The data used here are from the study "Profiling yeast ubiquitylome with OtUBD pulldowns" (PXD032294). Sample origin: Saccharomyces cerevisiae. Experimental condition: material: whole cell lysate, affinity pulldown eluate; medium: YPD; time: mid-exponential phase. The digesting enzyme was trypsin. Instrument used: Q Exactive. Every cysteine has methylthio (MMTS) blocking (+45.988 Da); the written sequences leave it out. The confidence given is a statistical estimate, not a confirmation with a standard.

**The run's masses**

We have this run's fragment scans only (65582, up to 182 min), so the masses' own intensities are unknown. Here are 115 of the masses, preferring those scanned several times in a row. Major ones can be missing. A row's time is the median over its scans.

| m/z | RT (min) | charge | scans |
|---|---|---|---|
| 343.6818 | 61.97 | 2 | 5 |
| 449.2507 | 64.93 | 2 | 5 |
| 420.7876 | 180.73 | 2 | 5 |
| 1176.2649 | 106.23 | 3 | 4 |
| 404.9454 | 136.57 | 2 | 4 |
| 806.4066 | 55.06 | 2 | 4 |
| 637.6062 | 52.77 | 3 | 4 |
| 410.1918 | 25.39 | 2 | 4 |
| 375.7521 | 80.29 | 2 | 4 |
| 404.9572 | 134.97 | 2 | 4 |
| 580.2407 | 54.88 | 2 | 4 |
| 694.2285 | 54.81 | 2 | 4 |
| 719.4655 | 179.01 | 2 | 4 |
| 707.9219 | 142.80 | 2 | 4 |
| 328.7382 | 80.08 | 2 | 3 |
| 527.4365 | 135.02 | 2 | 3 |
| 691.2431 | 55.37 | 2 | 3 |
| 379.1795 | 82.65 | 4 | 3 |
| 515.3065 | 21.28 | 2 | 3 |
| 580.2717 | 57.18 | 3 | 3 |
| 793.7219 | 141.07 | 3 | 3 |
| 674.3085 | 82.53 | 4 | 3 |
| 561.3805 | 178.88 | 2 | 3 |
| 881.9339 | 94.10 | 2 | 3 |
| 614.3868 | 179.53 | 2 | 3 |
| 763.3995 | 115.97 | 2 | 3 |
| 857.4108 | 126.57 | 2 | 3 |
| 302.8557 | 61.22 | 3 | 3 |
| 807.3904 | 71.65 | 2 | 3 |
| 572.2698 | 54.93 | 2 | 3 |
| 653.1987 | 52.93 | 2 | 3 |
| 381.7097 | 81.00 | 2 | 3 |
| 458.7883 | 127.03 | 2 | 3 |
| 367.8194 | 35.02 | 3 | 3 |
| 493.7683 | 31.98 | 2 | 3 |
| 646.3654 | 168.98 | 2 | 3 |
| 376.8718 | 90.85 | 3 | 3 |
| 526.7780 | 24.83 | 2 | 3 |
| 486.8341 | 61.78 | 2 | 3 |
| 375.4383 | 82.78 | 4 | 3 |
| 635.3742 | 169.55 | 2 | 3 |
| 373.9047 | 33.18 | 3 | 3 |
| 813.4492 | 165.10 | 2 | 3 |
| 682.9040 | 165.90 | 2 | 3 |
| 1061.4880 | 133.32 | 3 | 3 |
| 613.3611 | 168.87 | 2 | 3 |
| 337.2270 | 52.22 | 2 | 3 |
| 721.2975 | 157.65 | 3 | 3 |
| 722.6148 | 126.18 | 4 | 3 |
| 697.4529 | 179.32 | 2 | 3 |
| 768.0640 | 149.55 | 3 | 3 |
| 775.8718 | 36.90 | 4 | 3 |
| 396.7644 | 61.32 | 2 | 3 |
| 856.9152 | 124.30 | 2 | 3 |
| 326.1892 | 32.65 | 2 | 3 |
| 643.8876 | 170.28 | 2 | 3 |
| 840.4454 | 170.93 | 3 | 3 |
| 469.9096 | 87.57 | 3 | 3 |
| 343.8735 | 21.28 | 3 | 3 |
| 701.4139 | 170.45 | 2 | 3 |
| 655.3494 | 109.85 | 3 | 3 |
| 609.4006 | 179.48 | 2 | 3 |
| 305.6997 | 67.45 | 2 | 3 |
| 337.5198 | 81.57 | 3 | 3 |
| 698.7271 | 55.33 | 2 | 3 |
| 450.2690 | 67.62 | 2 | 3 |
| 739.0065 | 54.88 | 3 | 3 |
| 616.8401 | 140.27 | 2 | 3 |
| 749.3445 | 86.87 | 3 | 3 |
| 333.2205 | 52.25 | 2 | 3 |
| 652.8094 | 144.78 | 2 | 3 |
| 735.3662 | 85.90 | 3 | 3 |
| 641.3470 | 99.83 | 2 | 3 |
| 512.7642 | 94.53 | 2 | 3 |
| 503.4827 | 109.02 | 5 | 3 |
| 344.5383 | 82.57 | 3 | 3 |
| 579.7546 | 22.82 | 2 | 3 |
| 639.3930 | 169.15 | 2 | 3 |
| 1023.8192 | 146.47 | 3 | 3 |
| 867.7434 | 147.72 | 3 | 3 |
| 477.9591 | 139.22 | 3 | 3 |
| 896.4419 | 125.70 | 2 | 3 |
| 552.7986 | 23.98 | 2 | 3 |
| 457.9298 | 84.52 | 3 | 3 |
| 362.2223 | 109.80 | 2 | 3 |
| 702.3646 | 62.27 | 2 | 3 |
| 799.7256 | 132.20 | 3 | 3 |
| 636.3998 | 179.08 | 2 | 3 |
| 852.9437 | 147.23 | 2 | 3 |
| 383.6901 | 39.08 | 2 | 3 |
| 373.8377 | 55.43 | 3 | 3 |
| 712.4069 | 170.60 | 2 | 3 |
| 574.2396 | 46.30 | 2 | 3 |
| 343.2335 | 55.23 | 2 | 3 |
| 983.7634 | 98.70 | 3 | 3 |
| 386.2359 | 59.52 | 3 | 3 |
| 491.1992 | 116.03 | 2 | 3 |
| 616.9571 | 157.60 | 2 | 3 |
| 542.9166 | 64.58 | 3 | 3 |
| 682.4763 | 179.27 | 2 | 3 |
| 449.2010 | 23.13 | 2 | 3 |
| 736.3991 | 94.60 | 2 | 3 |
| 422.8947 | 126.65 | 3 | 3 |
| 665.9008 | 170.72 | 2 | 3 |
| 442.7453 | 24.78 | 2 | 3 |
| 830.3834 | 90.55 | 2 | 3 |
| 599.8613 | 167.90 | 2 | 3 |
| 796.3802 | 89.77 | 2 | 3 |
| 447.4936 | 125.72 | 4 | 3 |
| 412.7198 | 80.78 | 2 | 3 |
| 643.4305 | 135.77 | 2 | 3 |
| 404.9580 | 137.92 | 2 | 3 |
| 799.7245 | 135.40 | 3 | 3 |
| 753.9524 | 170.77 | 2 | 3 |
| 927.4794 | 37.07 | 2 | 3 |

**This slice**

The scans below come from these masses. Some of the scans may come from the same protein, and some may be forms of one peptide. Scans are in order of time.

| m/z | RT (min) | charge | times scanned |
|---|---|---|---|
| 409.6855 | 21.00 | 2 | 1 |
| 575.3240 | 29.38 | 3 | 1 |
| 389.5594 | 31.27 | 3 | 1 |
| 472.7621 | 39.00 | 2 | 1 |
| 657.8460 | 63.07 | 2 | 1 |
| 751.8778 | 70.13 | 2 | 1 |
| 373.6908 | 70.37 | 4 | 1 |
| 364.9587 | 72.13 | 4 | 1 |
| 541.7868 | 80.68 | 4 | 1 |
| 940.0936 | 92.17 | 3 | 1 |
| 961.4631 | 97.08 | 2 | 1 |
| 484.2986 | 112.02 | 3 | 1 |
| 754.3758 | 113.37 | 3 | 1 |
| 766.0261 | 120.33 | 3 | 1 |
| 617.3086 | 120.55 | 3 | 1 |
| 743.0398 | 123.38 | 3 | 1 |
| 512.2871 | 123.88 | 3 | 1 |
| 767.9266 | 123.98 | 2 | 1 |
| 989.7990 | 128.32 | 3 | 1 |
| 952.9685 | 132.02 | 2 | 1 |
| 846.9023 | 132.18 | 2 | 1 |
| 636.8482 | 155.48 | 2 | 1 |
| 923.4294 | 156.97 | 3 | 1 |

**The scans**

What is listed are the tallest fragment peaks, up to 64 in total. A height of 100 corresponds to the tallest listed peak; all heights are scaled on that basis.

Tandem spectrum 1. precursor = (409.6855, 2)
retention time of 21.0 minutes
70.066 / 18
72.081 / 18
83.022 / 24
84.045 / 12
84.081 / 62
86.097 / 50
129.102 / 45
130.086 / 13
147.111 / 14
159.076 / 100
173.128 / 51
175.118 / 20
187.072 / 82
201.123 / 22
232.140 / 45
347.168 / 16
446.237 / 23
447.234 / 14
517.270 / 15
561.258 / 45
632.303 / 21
Peak labels:
m/z 72.081: imm. V
m/z 159.076: a2
m/z 175.118: y1
m/z 187.072: b2
m/z 232.140: y2
m/z 347.168: y3
m/z 446.237: y4
m/z 561.258: y5
m/z 632.303: y6
Candidates:
1) DAADVN(+0.98)GR [0.99]

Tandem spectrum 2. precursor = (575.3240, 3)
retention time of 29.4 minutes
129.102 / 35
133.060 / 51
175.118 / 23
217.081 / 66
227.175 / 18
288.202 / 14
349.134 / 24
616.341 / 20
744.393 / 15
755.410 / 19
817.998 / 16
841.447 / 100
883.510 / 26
Peak labels:
m/z 175.118: y1
m/z 616.341: y5
m/z 744.393: y6
m/z 755.410: b6
m/z 841.447: y7
m/z 883.510: b7
Candidates:
1) RLNKNEKPQDQVVR [0.90]

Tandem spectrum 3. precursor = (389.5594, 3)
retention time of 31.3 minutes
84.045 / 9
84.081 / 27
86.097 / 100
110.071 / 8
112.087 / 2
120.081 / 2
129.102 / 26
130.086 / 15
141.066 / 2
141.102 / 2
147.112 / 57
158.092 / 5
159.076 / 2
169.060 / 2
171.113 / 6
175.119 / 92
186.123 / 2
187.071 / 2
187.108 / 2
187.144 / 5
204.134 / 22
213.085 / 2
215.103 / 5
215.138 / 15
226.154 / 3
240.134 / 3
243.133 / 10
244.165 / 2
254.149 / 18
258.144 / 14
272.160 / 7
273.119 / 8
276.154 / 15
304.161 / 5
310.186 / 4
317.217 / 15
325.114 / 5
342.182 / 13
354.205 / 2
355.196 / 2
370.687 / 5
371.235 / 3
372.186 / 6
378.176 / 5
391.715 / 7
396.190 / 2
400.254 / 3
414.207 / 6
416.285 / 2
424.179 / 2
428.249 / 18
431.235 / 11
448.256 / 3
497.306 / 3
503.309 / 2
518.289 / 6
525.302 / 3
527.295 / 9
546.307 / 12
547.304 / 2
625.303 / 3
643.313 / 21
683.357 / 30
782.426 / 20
Peak labels:
m/z 84.045: imm. E-H2O
m/z 86.097: imm. L/I
m/z 110.071: imm. H
m/z 112.087: imm. R-NH3
m/z 141.066: internal-GT-H2O
m/z 158.092: y1-NH3
m/z 159.076: internal-GT
m/z 171.113: b2
m/z 175.119: y1
m/z 187.144: internal-TI-CO
m/z 215.138: internal-TI
m/z 244.165: a3
m/z 254.149: b3-H2O
m/z 272.160: b3
m/z 304.161: y2
m/z 342.182: y4++
m/z 372.186: internal-K(+114.04)E
m/z 391.715: y5++
m/z 448.256: y6++
m/z 518.289: y8-H2O++
m/z 527.295: y8++
m/z 683.357: y4
m/z 782.426: y5
Candidates:
1) IGTIVHK(+114.04)ER [0.90]

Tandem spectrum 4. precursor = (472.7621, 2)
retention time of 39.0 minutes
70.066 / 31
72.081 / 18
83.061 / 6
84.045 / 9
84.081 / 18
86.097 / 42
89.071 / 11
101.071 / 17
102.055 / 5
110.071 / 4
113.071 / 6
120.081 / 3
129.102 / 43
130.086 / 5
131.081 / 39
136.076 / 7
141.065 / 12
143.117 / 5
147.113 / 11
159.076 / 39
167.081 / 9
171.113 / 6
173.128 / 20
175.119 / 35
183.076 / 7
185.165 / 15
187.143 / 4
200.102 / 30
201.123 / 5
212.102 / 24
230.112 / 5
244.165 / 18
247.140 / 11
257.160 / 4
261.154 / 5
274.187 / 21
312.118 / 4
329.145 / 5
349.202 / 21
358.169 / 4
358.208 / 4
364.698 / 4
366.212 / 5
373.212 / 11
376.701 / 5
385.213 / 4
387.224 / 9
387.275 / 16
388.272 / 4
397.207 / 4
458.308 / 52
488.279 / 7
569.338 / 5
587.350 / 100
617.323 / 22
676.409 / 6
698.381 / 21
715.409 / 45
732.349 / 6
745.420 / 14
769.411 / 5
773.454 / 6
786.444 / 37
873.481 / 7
Peak labels:
m/z 72.081: imm. V
m/z 84.045: imm. E-H2O
m/z 86.097: imm. L/I
m/z 101.071: imm. Q
m/z 102.055: imm. E
m/z 131.081: a2
m/z 141.065: b2-H2O
m/z 159.076: b2
m/z 175.119: y1
m/z 200.102: internal-AQ
m/z 212.102: b3-H2O
m/z 230.112: b3
m/z 257.160: y2-NH3
m/z 274.187: y2
m/z 329.145: internal-AQE
m/z 349.202: y6-H2O++
m/z 358.169: b4
m/z 358.208: y6++
m/z 385.213: y7-NH3++
m/z 387.275: y3
m/z 458.308: y4
m/z 569.338: y5-H2O
m/z 587.350: y5
m/z 698.381: y6-NH3
m/z 715.409: y6
m/z 769.411: y7-NH3
m/z 786.444: y7
m/z 873.481: y8
Candidates:
1) ASAQEAIVR [0.99]

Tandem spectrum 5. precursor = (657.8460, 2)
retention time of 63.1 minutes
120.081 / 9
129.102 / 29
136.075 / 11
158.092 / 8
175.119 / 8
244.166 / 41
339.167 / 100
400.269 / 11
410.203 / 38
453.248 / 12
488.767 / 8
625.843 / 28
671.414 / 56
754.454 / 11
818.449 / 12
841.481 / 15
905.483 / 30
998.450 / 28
Peak labels:
m/z 129.102: y1-H2O
m/z 244.166: y2
m/z 339.167: b3
m/z 400.269: y3
m/z 410.203: b4
m/z 453.248: y8++
m/z 488.767: y9++
m/z 625.843: precursor-CH4SO++
m/z 671.414: y6
m/z 754.454: y7-CH4SO
m/z 818.449: y7
m/z 905.483: y8
Candidates:
1) (-17.03)-QLNASM(+15.99)GTLRPK [0.99]

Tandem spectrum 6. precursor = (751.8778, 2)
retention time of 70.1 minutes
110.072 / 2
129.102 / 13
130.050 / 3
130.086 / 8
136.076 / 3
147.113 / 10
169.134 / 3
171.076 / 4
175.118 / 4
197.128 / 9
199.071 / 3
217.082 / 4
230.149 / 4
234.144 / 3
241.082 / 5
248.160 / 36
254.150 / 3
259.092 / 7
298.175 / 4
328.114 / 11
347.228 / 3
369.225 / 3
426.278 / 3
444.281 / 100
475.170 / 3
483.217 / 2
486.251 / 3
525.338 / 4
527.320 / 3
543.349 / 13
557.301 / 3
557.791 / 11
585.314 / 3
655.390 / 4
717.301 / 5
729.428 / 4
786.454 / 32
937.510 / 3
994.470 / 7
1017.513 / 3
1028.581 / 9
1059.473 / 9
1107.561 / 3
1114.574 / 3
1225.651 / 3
Peak labels: -
Candidates: none found

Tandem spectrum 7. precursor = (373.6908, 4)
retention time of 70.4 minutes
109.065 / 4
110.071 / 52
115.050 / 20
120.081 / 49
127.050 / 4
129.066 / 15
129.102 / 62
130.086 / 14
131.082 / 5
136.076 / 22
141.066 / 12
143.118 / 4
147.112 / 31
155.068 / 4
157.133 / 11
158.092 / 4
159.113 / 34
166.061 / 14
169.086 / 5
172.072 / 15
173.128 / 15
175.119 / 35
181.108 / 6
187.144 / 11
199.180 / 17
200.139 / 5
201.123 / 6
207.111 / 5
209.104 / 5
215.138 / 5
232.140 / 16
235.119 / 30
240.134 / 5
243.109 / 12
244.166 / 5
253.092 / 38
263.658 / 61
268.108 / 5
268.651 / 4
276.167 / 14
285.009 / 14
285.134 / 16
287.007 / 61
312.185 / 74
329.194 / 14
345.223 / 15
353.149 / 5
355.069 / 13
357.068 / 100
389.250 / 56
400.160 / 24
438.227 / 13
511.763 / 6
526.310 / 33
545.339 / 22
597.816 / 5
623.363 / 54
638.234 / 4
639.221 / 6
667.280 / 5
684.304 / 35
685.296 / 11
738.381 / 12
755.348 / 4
Peak labels:
m/z 110.071: imm. H
m/z 115.050: b2
m/z 120.081: imm. F
m/z 158.092: a3
m/z 175.119: y1
m/z 243.109: b4
m/z 263.658: y4++
m/z 276.167: y2
m/z 312.185: y5++
m/z 389.250: y3
m/z 400.160: internal-FHD
m/z 438.227: y7++
m/z 511.763: y8++
m/z 526.310: y4
m/z 623.363: y5
Candidates:
1) GGAGNIFHDPHLTR [0.99]

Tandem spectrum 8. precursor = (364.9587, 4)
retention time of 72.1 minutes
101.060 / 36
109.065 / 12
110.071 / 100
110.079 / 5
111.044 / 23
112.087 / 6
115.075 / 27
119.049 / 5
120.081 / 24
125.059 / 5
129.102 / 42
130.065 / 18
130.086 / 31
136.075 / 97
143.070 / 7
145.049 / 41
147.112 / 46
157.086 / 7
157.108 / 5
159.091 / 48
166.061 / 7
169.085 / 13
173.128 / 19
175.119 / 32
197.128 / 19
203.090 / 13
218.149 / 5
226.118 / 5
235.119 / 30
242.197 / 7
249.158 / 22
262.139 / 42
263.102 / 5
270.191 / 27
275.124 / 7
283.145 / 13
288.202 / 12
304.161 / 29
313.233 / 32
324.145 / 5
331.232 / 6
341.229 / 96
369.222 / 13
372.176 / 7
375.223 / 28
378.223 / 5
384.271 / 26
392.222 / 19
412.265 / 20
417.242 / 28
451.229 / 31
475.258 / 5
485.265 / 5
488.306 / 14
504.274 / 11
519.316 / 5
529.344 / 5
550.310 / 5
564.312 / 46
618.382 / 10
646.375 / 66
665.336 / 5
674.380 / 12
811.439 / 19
Peak labels:
m/z 110.071: imm. H
m/z 112.087: imm. R-NH3
m/z 129.102: y1-H2O
m/z 130.086: y1-NH3
m/z 147.112: y1
m/z 159.091: imm. W
m/z 235.119: internal-PH
m/z 242.197: a2
m/z 262.139: y2
m/z 270.191: b2
m/z 275.124: internal-HH
m/z 313.233: a3
m/z 324.145: internal-HW
m/z 341.229: b3
m/z 372.176: internal-PHH
m/z 375.223: y3
m/z 384.271: a4
m/z 392.222: b7++
m/z 412.265: b4
m/z 485.265: b8++
m/z 488.306: y4
m/z 550.310: internal-HWLL
m/z 618.382: a6
m/z 646.375: b6
m/z 674.380: y5
m/z 811.439: y6
Candidates:
1) RLAAPHHWLLDK [0.99]

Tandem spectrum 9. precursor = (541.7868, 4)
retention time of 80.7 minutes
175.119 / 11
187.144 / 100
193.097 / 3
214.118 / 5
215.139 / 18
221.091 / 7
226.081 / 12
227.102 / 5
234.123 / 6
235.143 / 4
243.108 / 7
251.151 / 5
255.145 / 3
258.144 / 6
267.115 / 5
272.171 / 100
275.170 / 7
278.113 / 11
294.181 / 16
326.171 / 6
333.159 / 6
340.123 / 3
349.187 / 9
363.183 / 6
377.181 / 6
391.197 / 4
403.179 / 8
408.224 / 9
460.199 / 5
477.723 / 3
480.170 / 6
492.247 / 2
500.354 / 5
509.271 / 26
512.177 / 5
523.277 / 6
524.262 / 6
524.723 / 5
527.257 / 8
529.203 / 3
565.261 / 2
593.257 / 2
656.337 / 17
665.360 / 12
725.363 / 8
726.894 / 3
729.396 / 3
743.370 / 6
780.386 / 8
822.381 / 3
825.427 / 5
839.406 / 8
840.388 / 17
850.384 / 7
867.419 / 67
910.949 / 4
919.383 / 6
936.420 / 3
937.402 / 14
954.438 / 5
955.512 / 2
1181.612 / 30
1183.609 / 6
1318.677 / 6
Peak labels: -
Candidates: not identified

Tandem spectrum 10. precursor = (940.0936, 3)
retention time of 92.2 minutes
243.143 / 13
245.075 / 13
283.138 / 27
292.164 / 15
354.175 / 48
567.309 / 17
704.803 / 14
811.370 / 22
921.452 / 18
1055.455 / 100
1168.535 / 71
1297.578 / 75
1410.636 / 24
Peak labels:
m/z 245.075: internal-DE
m/z 283.138: internal-PGQ
m/z 292.164: internal-YK
m/z 354.175: b4
m/z 567.309: y4
m/z 704.803: b13++
m/z 811.370: y6
m/z 921.452: b9
m/z 1055.455: y8
m/z 1168.535: y9
m/z 1297.578: y10
m/z 1410.636: y11
Candidates:
1) APGQPGHYIDQDELEIDEDEYKEK [0.90]

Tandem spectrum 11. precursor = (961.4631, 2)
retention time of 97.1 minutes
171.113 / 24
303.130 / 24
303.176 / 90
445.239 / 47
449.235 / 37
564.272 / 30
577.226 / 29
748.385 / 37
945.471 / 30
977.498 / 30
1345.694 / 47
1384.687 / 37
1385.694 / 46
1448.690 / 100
Peak labels:
m/z 171.113: b2
m/z 303.130: internal-SNT
m/z 449.235: y4
m/z 748.385: y7
m/z 1384.687: y13-CH4SO
m/z 1385.694: y13-CH4SO isotope
m/z 1448.690: y13
Candidates:
1) AVSNTPVEM(+15.99)VEALDSSQK via the M+1 peak [0.85]

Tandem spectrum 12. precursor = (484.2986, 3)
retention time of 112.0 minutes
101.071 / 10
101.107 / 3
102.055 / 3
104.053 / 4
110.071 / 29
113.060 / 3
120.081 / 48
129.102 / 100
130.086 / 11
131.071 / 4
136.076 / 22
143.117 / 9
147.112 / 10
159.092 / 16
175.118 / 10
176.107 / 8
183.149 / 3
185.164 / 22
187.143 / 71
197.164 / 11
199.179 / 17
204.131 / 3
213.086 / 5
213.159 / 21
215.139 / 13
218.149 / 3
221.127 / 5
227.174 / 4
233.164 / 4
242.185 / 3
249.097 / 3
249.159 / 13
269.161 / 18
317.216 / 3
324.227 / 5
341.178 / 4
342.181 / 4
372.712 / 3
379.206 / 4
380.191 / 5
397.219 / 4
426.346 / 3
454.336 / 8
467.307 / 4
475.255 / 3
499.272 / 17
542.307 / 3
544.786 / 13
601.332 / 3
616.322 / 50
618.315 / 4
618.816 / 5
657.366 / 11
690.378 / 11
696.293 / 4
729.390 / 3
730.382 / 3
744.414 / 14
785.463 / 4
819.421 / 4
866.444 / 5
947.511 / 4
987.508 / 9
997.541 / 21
Peak labels:
m/z 101.071: imm. Q
m/z 101.107: a1
m/z 110.071: imm. H
m/z 120.081: imm. F
m/z 242.185: b2
m/z 269.161: y2
m/z 324.227: b3-NH3
m/z 341.178: internal-PDK
m/z 379.206: y3-H2O
m/z 380.191: y3-NH3
m/z 397.219: y3
m/z 454.336: b4
m/z 499.272: y8++
m/z 601.332: internal-PDKFI
m/z 657.366: y5
m/z 729.390: internal-PDKFIQ
m/z 785.463: y6
m/z 997.541: y8
Candidates:
1) KIVIPDKFIQHI [0.99]
Another precursor seems to contribute: LLYLKEPEFVAK (3+), giving y1 147.112, y2 218.149, b2 227.174, y3 317.216, y6 690.378, y7 819.421, y8 947.511

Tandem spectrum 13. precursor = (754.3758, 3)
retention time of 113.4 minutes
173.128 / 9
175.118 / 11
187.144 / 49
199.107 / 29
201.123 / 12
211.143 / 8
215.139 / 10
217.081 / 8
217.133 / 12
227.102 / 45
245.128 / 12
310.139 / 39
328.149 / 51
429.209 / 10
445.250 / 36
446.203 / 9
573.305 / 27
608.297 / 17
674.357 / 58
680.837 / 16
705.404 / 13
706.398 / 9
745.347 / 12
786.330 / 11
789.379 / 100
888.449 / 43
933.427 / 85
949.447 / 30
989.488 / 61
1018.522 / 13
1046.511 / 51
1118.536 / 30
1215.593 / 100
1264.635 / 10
Peak labels:
m/z 173.128: internal-TV-CO
m/z 175.118: y1
m/z 199.107: internal-PE-CO
m/z 201.123: internal-TV
m/z 211.143: internal-IP
m/z 217.081: internal-DT
m/z 227.102: internal-PE
m/z 310.139: internal-PET-H2O
m/z 328.149: internal-PET
m/z 429.209: b4
m/z 445.250: y4
m/z 573.305: y5
m/z 608.297: y11++
m/z 674.357: y6
m/z 789.379: y7
m/z 888.449: y8
m/z 933.427: b8
m/z 989.488: y9
m/z 1018.522: a9
m/z 1046.511: b9
m/z 1118.536: y10
m/z 1215.593: y11
Candidates:
1) NGKEFELDIPETVDTQGNVR [0.99]

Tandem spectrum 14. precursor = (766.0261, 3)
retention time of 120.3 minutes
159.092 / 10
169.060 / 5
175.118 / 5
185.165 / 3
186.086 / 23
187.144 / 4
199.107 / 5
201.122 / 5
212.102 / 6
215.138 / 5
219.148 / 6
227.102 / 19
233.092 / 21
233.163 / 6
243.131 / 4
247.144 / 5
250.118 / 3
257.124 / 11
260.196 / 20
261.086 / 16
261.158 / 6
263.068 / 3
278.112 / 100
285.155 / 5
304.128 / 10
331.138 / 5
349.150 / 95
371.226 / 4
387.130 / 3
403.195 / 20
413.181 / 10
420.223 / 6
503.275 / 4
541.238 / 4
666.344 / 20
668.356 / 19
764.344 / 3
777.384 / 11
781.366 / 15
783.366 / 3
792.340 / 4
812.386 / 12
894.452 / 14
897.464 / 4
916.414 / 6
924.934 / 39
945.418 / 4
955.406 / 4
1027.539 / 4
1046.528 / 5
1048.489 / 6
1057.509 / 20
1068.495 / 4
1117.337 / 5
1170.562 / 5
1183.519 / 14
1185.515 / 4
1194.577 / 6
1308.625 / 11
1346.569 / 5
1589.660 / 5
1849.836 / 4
Peak labels:
m/z 159.092: imm. W
m/z 186.086: internal-NA
m/z 199.107: internal-PE-CO
m/z 215.138: internal-EL-CO
m/z 227.102: internal-PE
m/z 243.131: internal-EL
m/z 250.118: a2
m/z 260.196: y2
m/z 261.086: b2-NH3
m/z 278.112: b2
m/z 285.155: internal-NAV
m/z 331.138: b3-H2O
m/z 349.150: b3
m/z 371.226: y3-H2O
m/z 413.181: internal-PEW
m/z 503.275: y4
m/z 541.238: internal-PEWQ
m/z 666.344: y5
m/z 764.344: y6-NH3
m/z 781.366: y6
m/z 792.340: internal-PEWQNH
m/z 894.452: y7
m/z 916.414: y14-NH3++
m/z 924.934: y14++
m/z 945.418: b15-H2O++
m/z 1057.509: y8
m/z 1194.577: y9
m/z 1308.625: y10
Candidates:
1) YNAVPEWQNHYLDYNELK [0.99]

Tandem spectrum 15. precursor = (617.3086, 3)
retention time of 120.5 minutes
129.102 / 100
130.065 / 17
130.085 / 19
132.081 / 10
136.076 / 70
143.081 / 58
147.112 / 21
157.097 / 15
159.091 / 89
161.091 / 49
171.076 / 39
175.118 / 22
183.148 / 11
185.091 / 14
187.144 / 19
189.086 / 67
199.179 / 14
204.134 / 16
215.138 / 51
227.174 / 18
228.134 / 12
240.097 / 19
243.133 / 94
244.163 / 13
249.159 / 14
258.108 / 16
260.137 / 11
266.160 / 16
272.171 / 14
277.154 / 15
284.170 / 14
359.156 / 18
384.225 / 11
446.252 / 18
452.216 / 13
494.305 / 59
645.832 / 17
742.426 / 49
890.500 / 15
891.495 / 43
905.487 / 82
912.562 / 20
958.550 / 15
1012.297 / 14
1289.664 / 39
Peak labels:
m/z 129.102: y1-H2O
m/z 130.085: y1-NH3
m/z 136.076: imm. Y
m/z 147.112: y1
m/z 157.097: internal-PS-CO
m/z 159.091: imm. W
m/z 161.091: a2
m/z 171.076: b2-H2O
m/z 185.091: internal-PS
m/z 189.086: b2
m/z 258.108: b3-H2O
m/z 266.160: y2-H2O
m/z 284.170: y2
m/z 359.156: b4-H2O
m/z 494.305: y4
m/z 742.426: y6
m/z 905.487: y7
m/z 1289.664: y10
Candidates:
1) STSTPSPTWYTFPLHK [0.90]

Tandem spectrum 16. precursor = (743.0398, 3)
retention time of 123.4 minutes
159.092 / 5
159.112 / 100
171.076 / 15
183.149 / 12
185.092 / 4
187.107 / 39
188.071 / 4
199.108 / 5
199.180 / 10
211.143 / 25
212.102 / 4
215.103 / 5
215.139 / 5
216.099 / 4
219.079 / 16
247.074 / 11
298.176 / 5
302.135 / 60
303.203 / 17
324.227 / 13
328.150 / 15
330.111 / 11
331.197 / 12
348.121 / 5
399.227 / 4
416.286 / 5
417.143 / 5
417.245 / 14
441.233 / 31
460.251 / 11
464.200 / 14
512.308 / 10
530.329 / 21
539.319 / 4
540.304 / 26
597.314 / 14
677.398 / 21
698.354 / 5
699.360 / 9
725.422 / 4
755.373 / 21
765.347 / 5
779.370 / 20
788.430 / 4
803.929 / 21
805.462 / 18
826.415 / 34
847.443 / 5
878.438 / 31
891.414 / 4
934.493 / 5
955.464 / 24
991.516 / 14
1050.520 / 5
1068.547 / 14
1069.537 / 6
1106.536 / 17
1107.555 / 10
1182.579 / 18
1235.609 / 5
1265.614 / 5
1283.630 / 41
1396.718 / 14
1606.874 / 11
Peak labels:
m/z 159.112: a2
m/z 183.149: internal-PL-CO
m/z 185.092: internal-SP
m/z 187.107: b2
m/z 211.143: internal-PL
m/z 215.103: internal-VD
m/z 215.139: internal-LT
m/z 216.099: internal-TN
m/z 219.079: internal-DM-CO
m/z 247.074: internal-DM
m/z 298.176: internal-SPL
m/z 302.135: b3
m/z 324.227: internal-PLL
m/z 330.111: internal-DMT-H2O
m/z 348.121: internal-DMT
m/z 460.251: y4
m/z 539.319: internal-PLLTN
m/z 597.314: y5
m/z 698.354: y6
m/z 755.373: y7
m/z 803.929: y15++
m/z 826.415: y8
m/z 847.443: y16++
m/z 955.464: y9
m/z 1050.520: y10-H2O
m/z 1068.547: y10
m/z 1182.579: y11
m/z 1265.614: y12-H2O
m/z 1283.630: y12
m/z 1396.718: y13
m/z 1606.874: y15
Candidates:
1) SVDMTSPLLTNLEAGTHANQK [0.99]

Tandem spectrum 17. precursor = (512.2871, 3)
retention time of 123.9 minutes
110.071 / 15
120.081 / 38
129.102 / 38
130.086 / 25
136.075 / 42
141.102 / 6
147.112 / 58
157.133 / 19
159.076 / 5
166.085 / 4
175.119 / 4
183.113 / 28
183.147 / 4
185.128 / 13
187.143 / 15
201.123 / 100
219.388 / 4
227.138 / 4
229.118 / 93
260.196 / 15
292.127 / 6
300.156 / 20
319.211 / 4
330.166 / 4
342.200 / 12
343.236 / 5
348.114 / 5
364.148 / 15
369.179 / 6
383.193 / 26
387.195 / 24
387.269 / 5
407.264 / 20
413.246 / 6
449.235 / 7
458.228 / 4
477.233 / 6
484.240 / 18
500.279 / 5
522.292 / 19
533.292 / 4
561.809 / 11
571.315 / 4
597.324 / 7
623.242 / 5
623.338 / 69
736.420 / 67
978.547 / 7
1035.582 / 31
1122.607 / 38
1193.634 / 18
Peak labels:
m/z 120.081: imm. F
m/z 129.102: y1-H2O
m/z 130.086: y1-NH3
m/z 147.112: y1
m/z 157.133: internal-LA-CO
m/z 159.076: internal-AS
m/z 185.128: internal-LA
m/z 201.123: a2
m/z 229.118: b2
m/z 260.196: y2
m/z 300.156: internal-DLA
m/z 330.166: internal-ITD
m/z 342.200: b3
m/z 364.148: internal-TDF
m/z 387.195: internal-SGK(+114.04)
m/z 407.264: y3
m/z 413.246: internal-GK(+114.04)I
m/z 477.233: internal-ITDF
m/z 500.279: b5
m/z 522.292: y4
m/z 561.809: y9++
m/z 597.324: y10++
m/z 623.338: y5
m/z 736.420: y6
m/z 978.547: y7
m/z 1035.582: y8
m/z 1122.607: y9
m/z 1193.634: y10
Candidates:
1) IDLASGK(+114.04)ITDFIK [0.90]

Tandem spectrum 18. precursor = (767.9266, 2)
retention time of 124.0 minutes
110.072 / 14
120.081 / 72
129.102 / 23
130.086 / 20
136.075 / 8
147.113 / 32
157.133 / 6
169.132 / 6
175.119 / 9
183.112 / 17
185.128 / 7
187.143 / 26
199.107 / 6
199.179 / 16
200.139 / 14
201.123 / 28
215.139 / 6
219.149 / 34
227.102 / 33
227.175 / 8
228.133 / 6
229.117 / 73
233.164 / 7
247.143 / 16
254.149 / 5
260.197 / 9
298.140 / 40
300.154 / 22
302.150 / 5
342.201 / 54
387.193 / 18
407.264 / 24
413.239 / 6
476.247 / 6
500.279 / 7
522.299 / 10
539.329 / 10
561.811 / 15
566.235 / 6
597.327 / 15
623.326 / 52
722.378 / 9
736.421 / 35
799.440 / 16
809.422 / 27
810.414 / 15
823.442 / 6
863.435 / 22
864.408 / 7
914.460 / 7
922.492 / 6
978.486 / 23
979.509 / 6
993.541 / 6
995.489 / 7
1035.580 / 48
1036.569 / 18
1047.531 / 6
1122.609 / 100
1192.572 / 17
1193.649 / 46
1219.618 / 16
Same neutral mass as scan 17, at another charge and at about the same time. Shared peaks include scan 17's y2, y3, y6, y8, y9, y9++, y10 and y10++.
Peak labels:
m/z 120.081: imm. F
m/z 129.102: y1-H2O
m/z 130.086: y1-NH3
m/z 147.113: y1
m/z 157.133: internal-LA-CO
m/z 185.128: internal-LA
m/z 187.143: internal-IT-CO
m/z 201.123: a2
m/z 215.139: internal-IT
m/z 229.117: b2
m/z 260.197: y2
m/z 300.154: internal-DLA
m/z 342.201: b3
m/z 407.264: y3
m/z 413.239: b4
m/z 500.279: internal-SGK(+114.04)I
m/z 561.811: y9++
m/z 597.327: y10++
m/z 736.421: y6
m/z 1035.580: y8
m/z 1122.609: y9
m/z 1193.649: y10
Candidates:
1) IDLASGK(+114.04)ITDFIK [0.90]

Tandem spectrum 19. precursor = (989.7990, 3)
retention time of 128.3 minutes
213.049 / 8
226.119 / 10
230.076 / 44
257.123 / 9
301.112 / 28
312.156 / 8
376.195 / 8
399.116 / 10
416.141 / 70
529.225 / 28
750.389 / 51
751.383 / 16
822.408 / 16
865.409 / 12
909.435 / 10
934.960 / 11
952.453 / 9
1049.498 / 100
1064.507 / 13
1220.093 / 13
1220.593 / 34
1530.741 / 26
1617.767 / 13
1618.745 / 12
Peak labels: -
Candidates: unidentified

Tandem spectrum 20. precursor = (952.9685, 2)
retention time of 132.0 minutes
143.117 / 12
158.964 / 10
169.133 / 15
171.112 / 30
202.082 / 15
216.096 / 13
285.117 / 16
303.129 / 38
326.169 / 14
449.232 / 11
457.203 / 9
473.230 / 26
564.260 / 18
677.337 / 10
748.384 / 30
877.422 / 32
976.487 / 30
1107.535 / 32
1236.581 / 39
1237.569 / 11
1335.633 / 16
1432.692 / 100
Peak labels:
m/z 143.117: a2
m/z 171.112: b2
m/z 202.082: internal-SN
m/z 216.096: internal-NT
m/z 285.117: internal-SNT-H2O
m/z 303.129: internal-SNT
m/z 326.169: internal-PVE
m/z 449.232: y4
m/z 473.230: b5
m/z 564.260: y5
m/z 677.337: y6
m/z 748.384: y7
m/z 877.422: y8
m/z 976.487: y9
m/z 1107.535: y10
m/z 1236.581: y11
m/z 1335.633: y12
m/z 1432.692: y13
Candidates:
1) AVSNTPVEMVEALDSSQK [0.99]

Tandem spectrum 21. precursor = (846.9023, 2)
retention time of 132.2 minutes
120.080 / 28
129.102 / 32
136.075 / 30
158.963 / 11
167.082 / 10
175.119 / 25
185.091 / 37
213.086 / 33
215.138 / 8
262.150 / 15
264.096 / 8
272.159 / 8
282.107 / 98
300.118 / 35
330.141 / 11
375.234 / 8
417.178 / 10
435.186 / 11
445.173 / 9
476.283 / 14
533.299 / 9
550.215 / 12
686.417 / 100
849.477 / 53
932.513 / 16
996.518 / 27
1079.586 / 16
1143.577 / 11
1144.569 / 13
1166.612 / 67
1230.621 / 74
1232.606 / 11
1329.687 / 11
Peak labels:
m/z 120.080: imm. F
m/z 136.075: imm. Y
m/z 175.119: y1
m/z 185.091: a2
m/z 213.086: b2
m/z 215.138: internal-LT
m/z 262.150: y2
m/z 282.107: b3-H2O
m/z 300.118: b3
m/z 375.234: y3
m/z 435.186: internal-PSYS
m/z 445.173: b4-H2O
m/z 476.283: y4
m/z 550.215: b5
m/z 686.417: y6
m/z 849.477: y7
m/z 932.513: y8-CH4SO
m/z 996.518: y8
m/z 1079.586: y9-CH4SO
m/z 1143.577: y9
m/z 1166.612: y10-CH4SO
m/z 1230.621: y10
m/z 1329.687: y11-CH4SO
Candidates:
1) DPSYSFM(+15.99)YPLTLSR [0.99]

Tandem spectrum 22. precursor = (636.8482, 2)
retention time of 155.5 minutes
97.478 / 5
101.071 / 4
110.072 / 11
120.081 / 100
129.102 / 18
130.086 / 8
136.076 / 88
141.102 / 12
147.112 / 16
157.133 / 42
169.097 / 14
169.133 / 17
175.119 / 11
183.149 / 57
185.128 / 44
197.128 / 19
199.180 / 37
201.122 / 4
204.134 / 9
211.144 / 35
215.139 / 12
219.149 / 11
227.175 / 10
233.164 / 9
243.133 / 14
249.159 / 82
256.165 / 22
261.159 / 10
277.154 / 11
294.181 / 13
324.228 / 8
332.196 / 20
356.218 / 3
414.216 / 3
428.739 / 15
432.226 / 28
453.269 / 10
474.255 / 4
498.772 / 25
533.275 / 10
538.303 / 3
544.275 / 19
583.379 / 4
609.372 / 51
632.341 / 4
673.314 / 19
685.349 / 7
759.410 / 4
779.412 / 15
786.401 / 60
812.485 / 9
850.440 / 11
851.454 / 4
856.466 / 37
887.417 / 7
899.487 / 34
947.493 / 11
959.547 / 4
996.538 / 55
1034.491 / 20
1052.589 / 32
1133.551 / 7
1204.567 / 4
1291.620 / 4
Peak labels:
m/z 120.081: imm. F
m/z 129.102: y1-H2O
m/z 130.086: y1-NH3
m/z 136.076: imm. Y
m/z 147.112: y1
m/z 183.149: internal-LP-CO
m/z 199.180: internal-LL-CO
m/z 211.144: internal-LP
m/z 215.139: internal-LE-CO
m/z 227.175: internal-LL
m/z 243.133: internal-LE
m/z 249.159: a2
m/z 277.154: b2
m/z 294.181: y2
m/z 324.228: internal-LPL
m/z 356.218: internal-LLE
m/z 453.269: internal-PLLE
m/z 498.772: y8++
m/z 544.275: y4
m/z 673.314: y5
m/z 786.401: y6
m/z 899.487: y7
m/z 996.538: y8
Candidates:
1) YLPLLESYFK [0.99]

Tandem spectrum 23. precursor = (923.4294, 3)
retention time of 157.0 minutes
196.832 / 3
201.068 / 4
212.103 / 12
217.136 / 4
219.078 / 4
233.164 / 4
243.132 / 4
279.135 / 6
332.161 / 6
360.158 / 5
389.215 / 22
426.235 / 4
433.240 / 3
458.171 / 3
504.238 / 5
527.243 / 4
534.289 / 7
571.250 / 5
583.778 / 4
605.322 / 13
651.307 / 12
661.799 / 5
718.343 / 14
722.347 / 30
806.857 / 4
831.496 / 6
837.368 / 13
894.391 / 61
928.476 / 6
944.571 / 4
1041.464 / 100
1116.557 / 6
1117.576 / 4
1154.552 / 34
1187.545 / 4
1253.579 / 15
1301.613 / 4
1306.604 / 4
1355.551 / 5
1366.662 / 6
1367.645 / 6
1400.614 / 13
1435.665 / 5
Peak labels: -
Candidates: unassigned

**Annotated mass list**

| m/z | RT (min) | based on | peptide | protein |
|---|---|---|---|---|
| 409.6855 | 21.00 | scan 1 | DAADVN(+0.98)GR | TMA108 |
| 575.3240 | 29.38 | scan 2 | RLNKNEKPQDQVVR | TMA108 |
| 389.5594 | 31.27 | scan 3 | IGTIVHK(+114.04)ER | RPS4B |
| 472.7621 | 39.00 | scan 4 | ASAQEAIVR | ADE13 |
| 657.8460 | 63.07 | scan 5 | (-17.03)-QLNASM(+15.99)GTLRPK | AIM20 |
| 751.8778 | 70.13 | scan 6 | unknown | - |
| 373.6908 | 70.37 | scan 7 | GGAGNIFHDPHLTR | PAR32 |
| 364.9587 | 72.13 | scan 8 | RLAAPHHWLLDK | RPS4B |
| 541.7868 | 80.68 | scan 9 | unknown | - |
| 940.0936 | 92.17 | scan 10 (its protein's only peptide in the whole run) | APGQPGHYIDQDELEIDEDEYKEK | TY1B-DR1 (or a close relative) (rests on one peptide) |
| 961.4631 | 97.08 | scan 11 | AVSNTPVEM(+15.99)VEALDSSQK via the M+1 peak | TMA108 |
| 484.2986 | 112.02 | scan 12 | KIVIPDKFIQHI | HRD1 |
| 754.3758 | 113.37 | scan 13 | NGKEFELDIPETVDTQGNVR | SET5 |
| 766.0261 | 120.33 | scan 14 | YNAVPEWQNHYLDYNELK | PHO87 |
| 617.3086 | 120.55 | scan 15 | STSTPSPTWYTFPLHK | HRD1 |
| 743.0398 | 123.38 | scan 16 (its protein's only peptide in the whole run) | SVDMTSPLLTNLEAGTHANQK | YML018C (rests on one peptide) |
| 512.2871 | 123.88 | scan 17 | IDLASGK(+114.04)ITDFIK | RPS4B |
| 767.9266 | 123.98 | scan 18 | IDLASGK(+114.04)ITDFIK | RPS4B |
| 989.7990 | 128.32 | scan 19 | unknown | - |
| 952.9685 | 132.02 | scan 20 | AVSNTPVEMVEALDSSQK | TMA108 |
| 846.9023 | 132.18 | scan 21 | DPSYSFM(+15.99)YPLTLSR | AIM20 |
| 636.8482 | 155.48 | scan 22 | YLPLLESYFK | TMA108 |
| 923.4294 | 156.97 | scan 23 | unknown | - |

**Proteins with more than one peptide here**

- Scans 1, 2, 11, 20 and 22: 4 peptides of Protein TMA108 (TMA108, P40462). These scans cover residues 187-204, 265-274, 391-398 and 838-851 of its 946 residues.
- Scans 3, 8, 17 and 18: 3 peptides of Small ribosomal subunit protein eS4B (RPS4B, P0CX36). These scans cover residues 11-22, 162-174 and 192-200 of its 261 residues.
- Scans 5 and 21: 2 peptides of Altered inheritance of mitochondria protein 20 (AIM20, P40451). These scans cover residues 101-112 and 137-150 of its 204 residues.
- Scans 12 and 15: 2 peptides of ERAD-associated E3 ubiquitin-protein ligase HRD1 (HRD1, Q08109). These scans cover residues 473-488 and 540-551 of its 551 residues.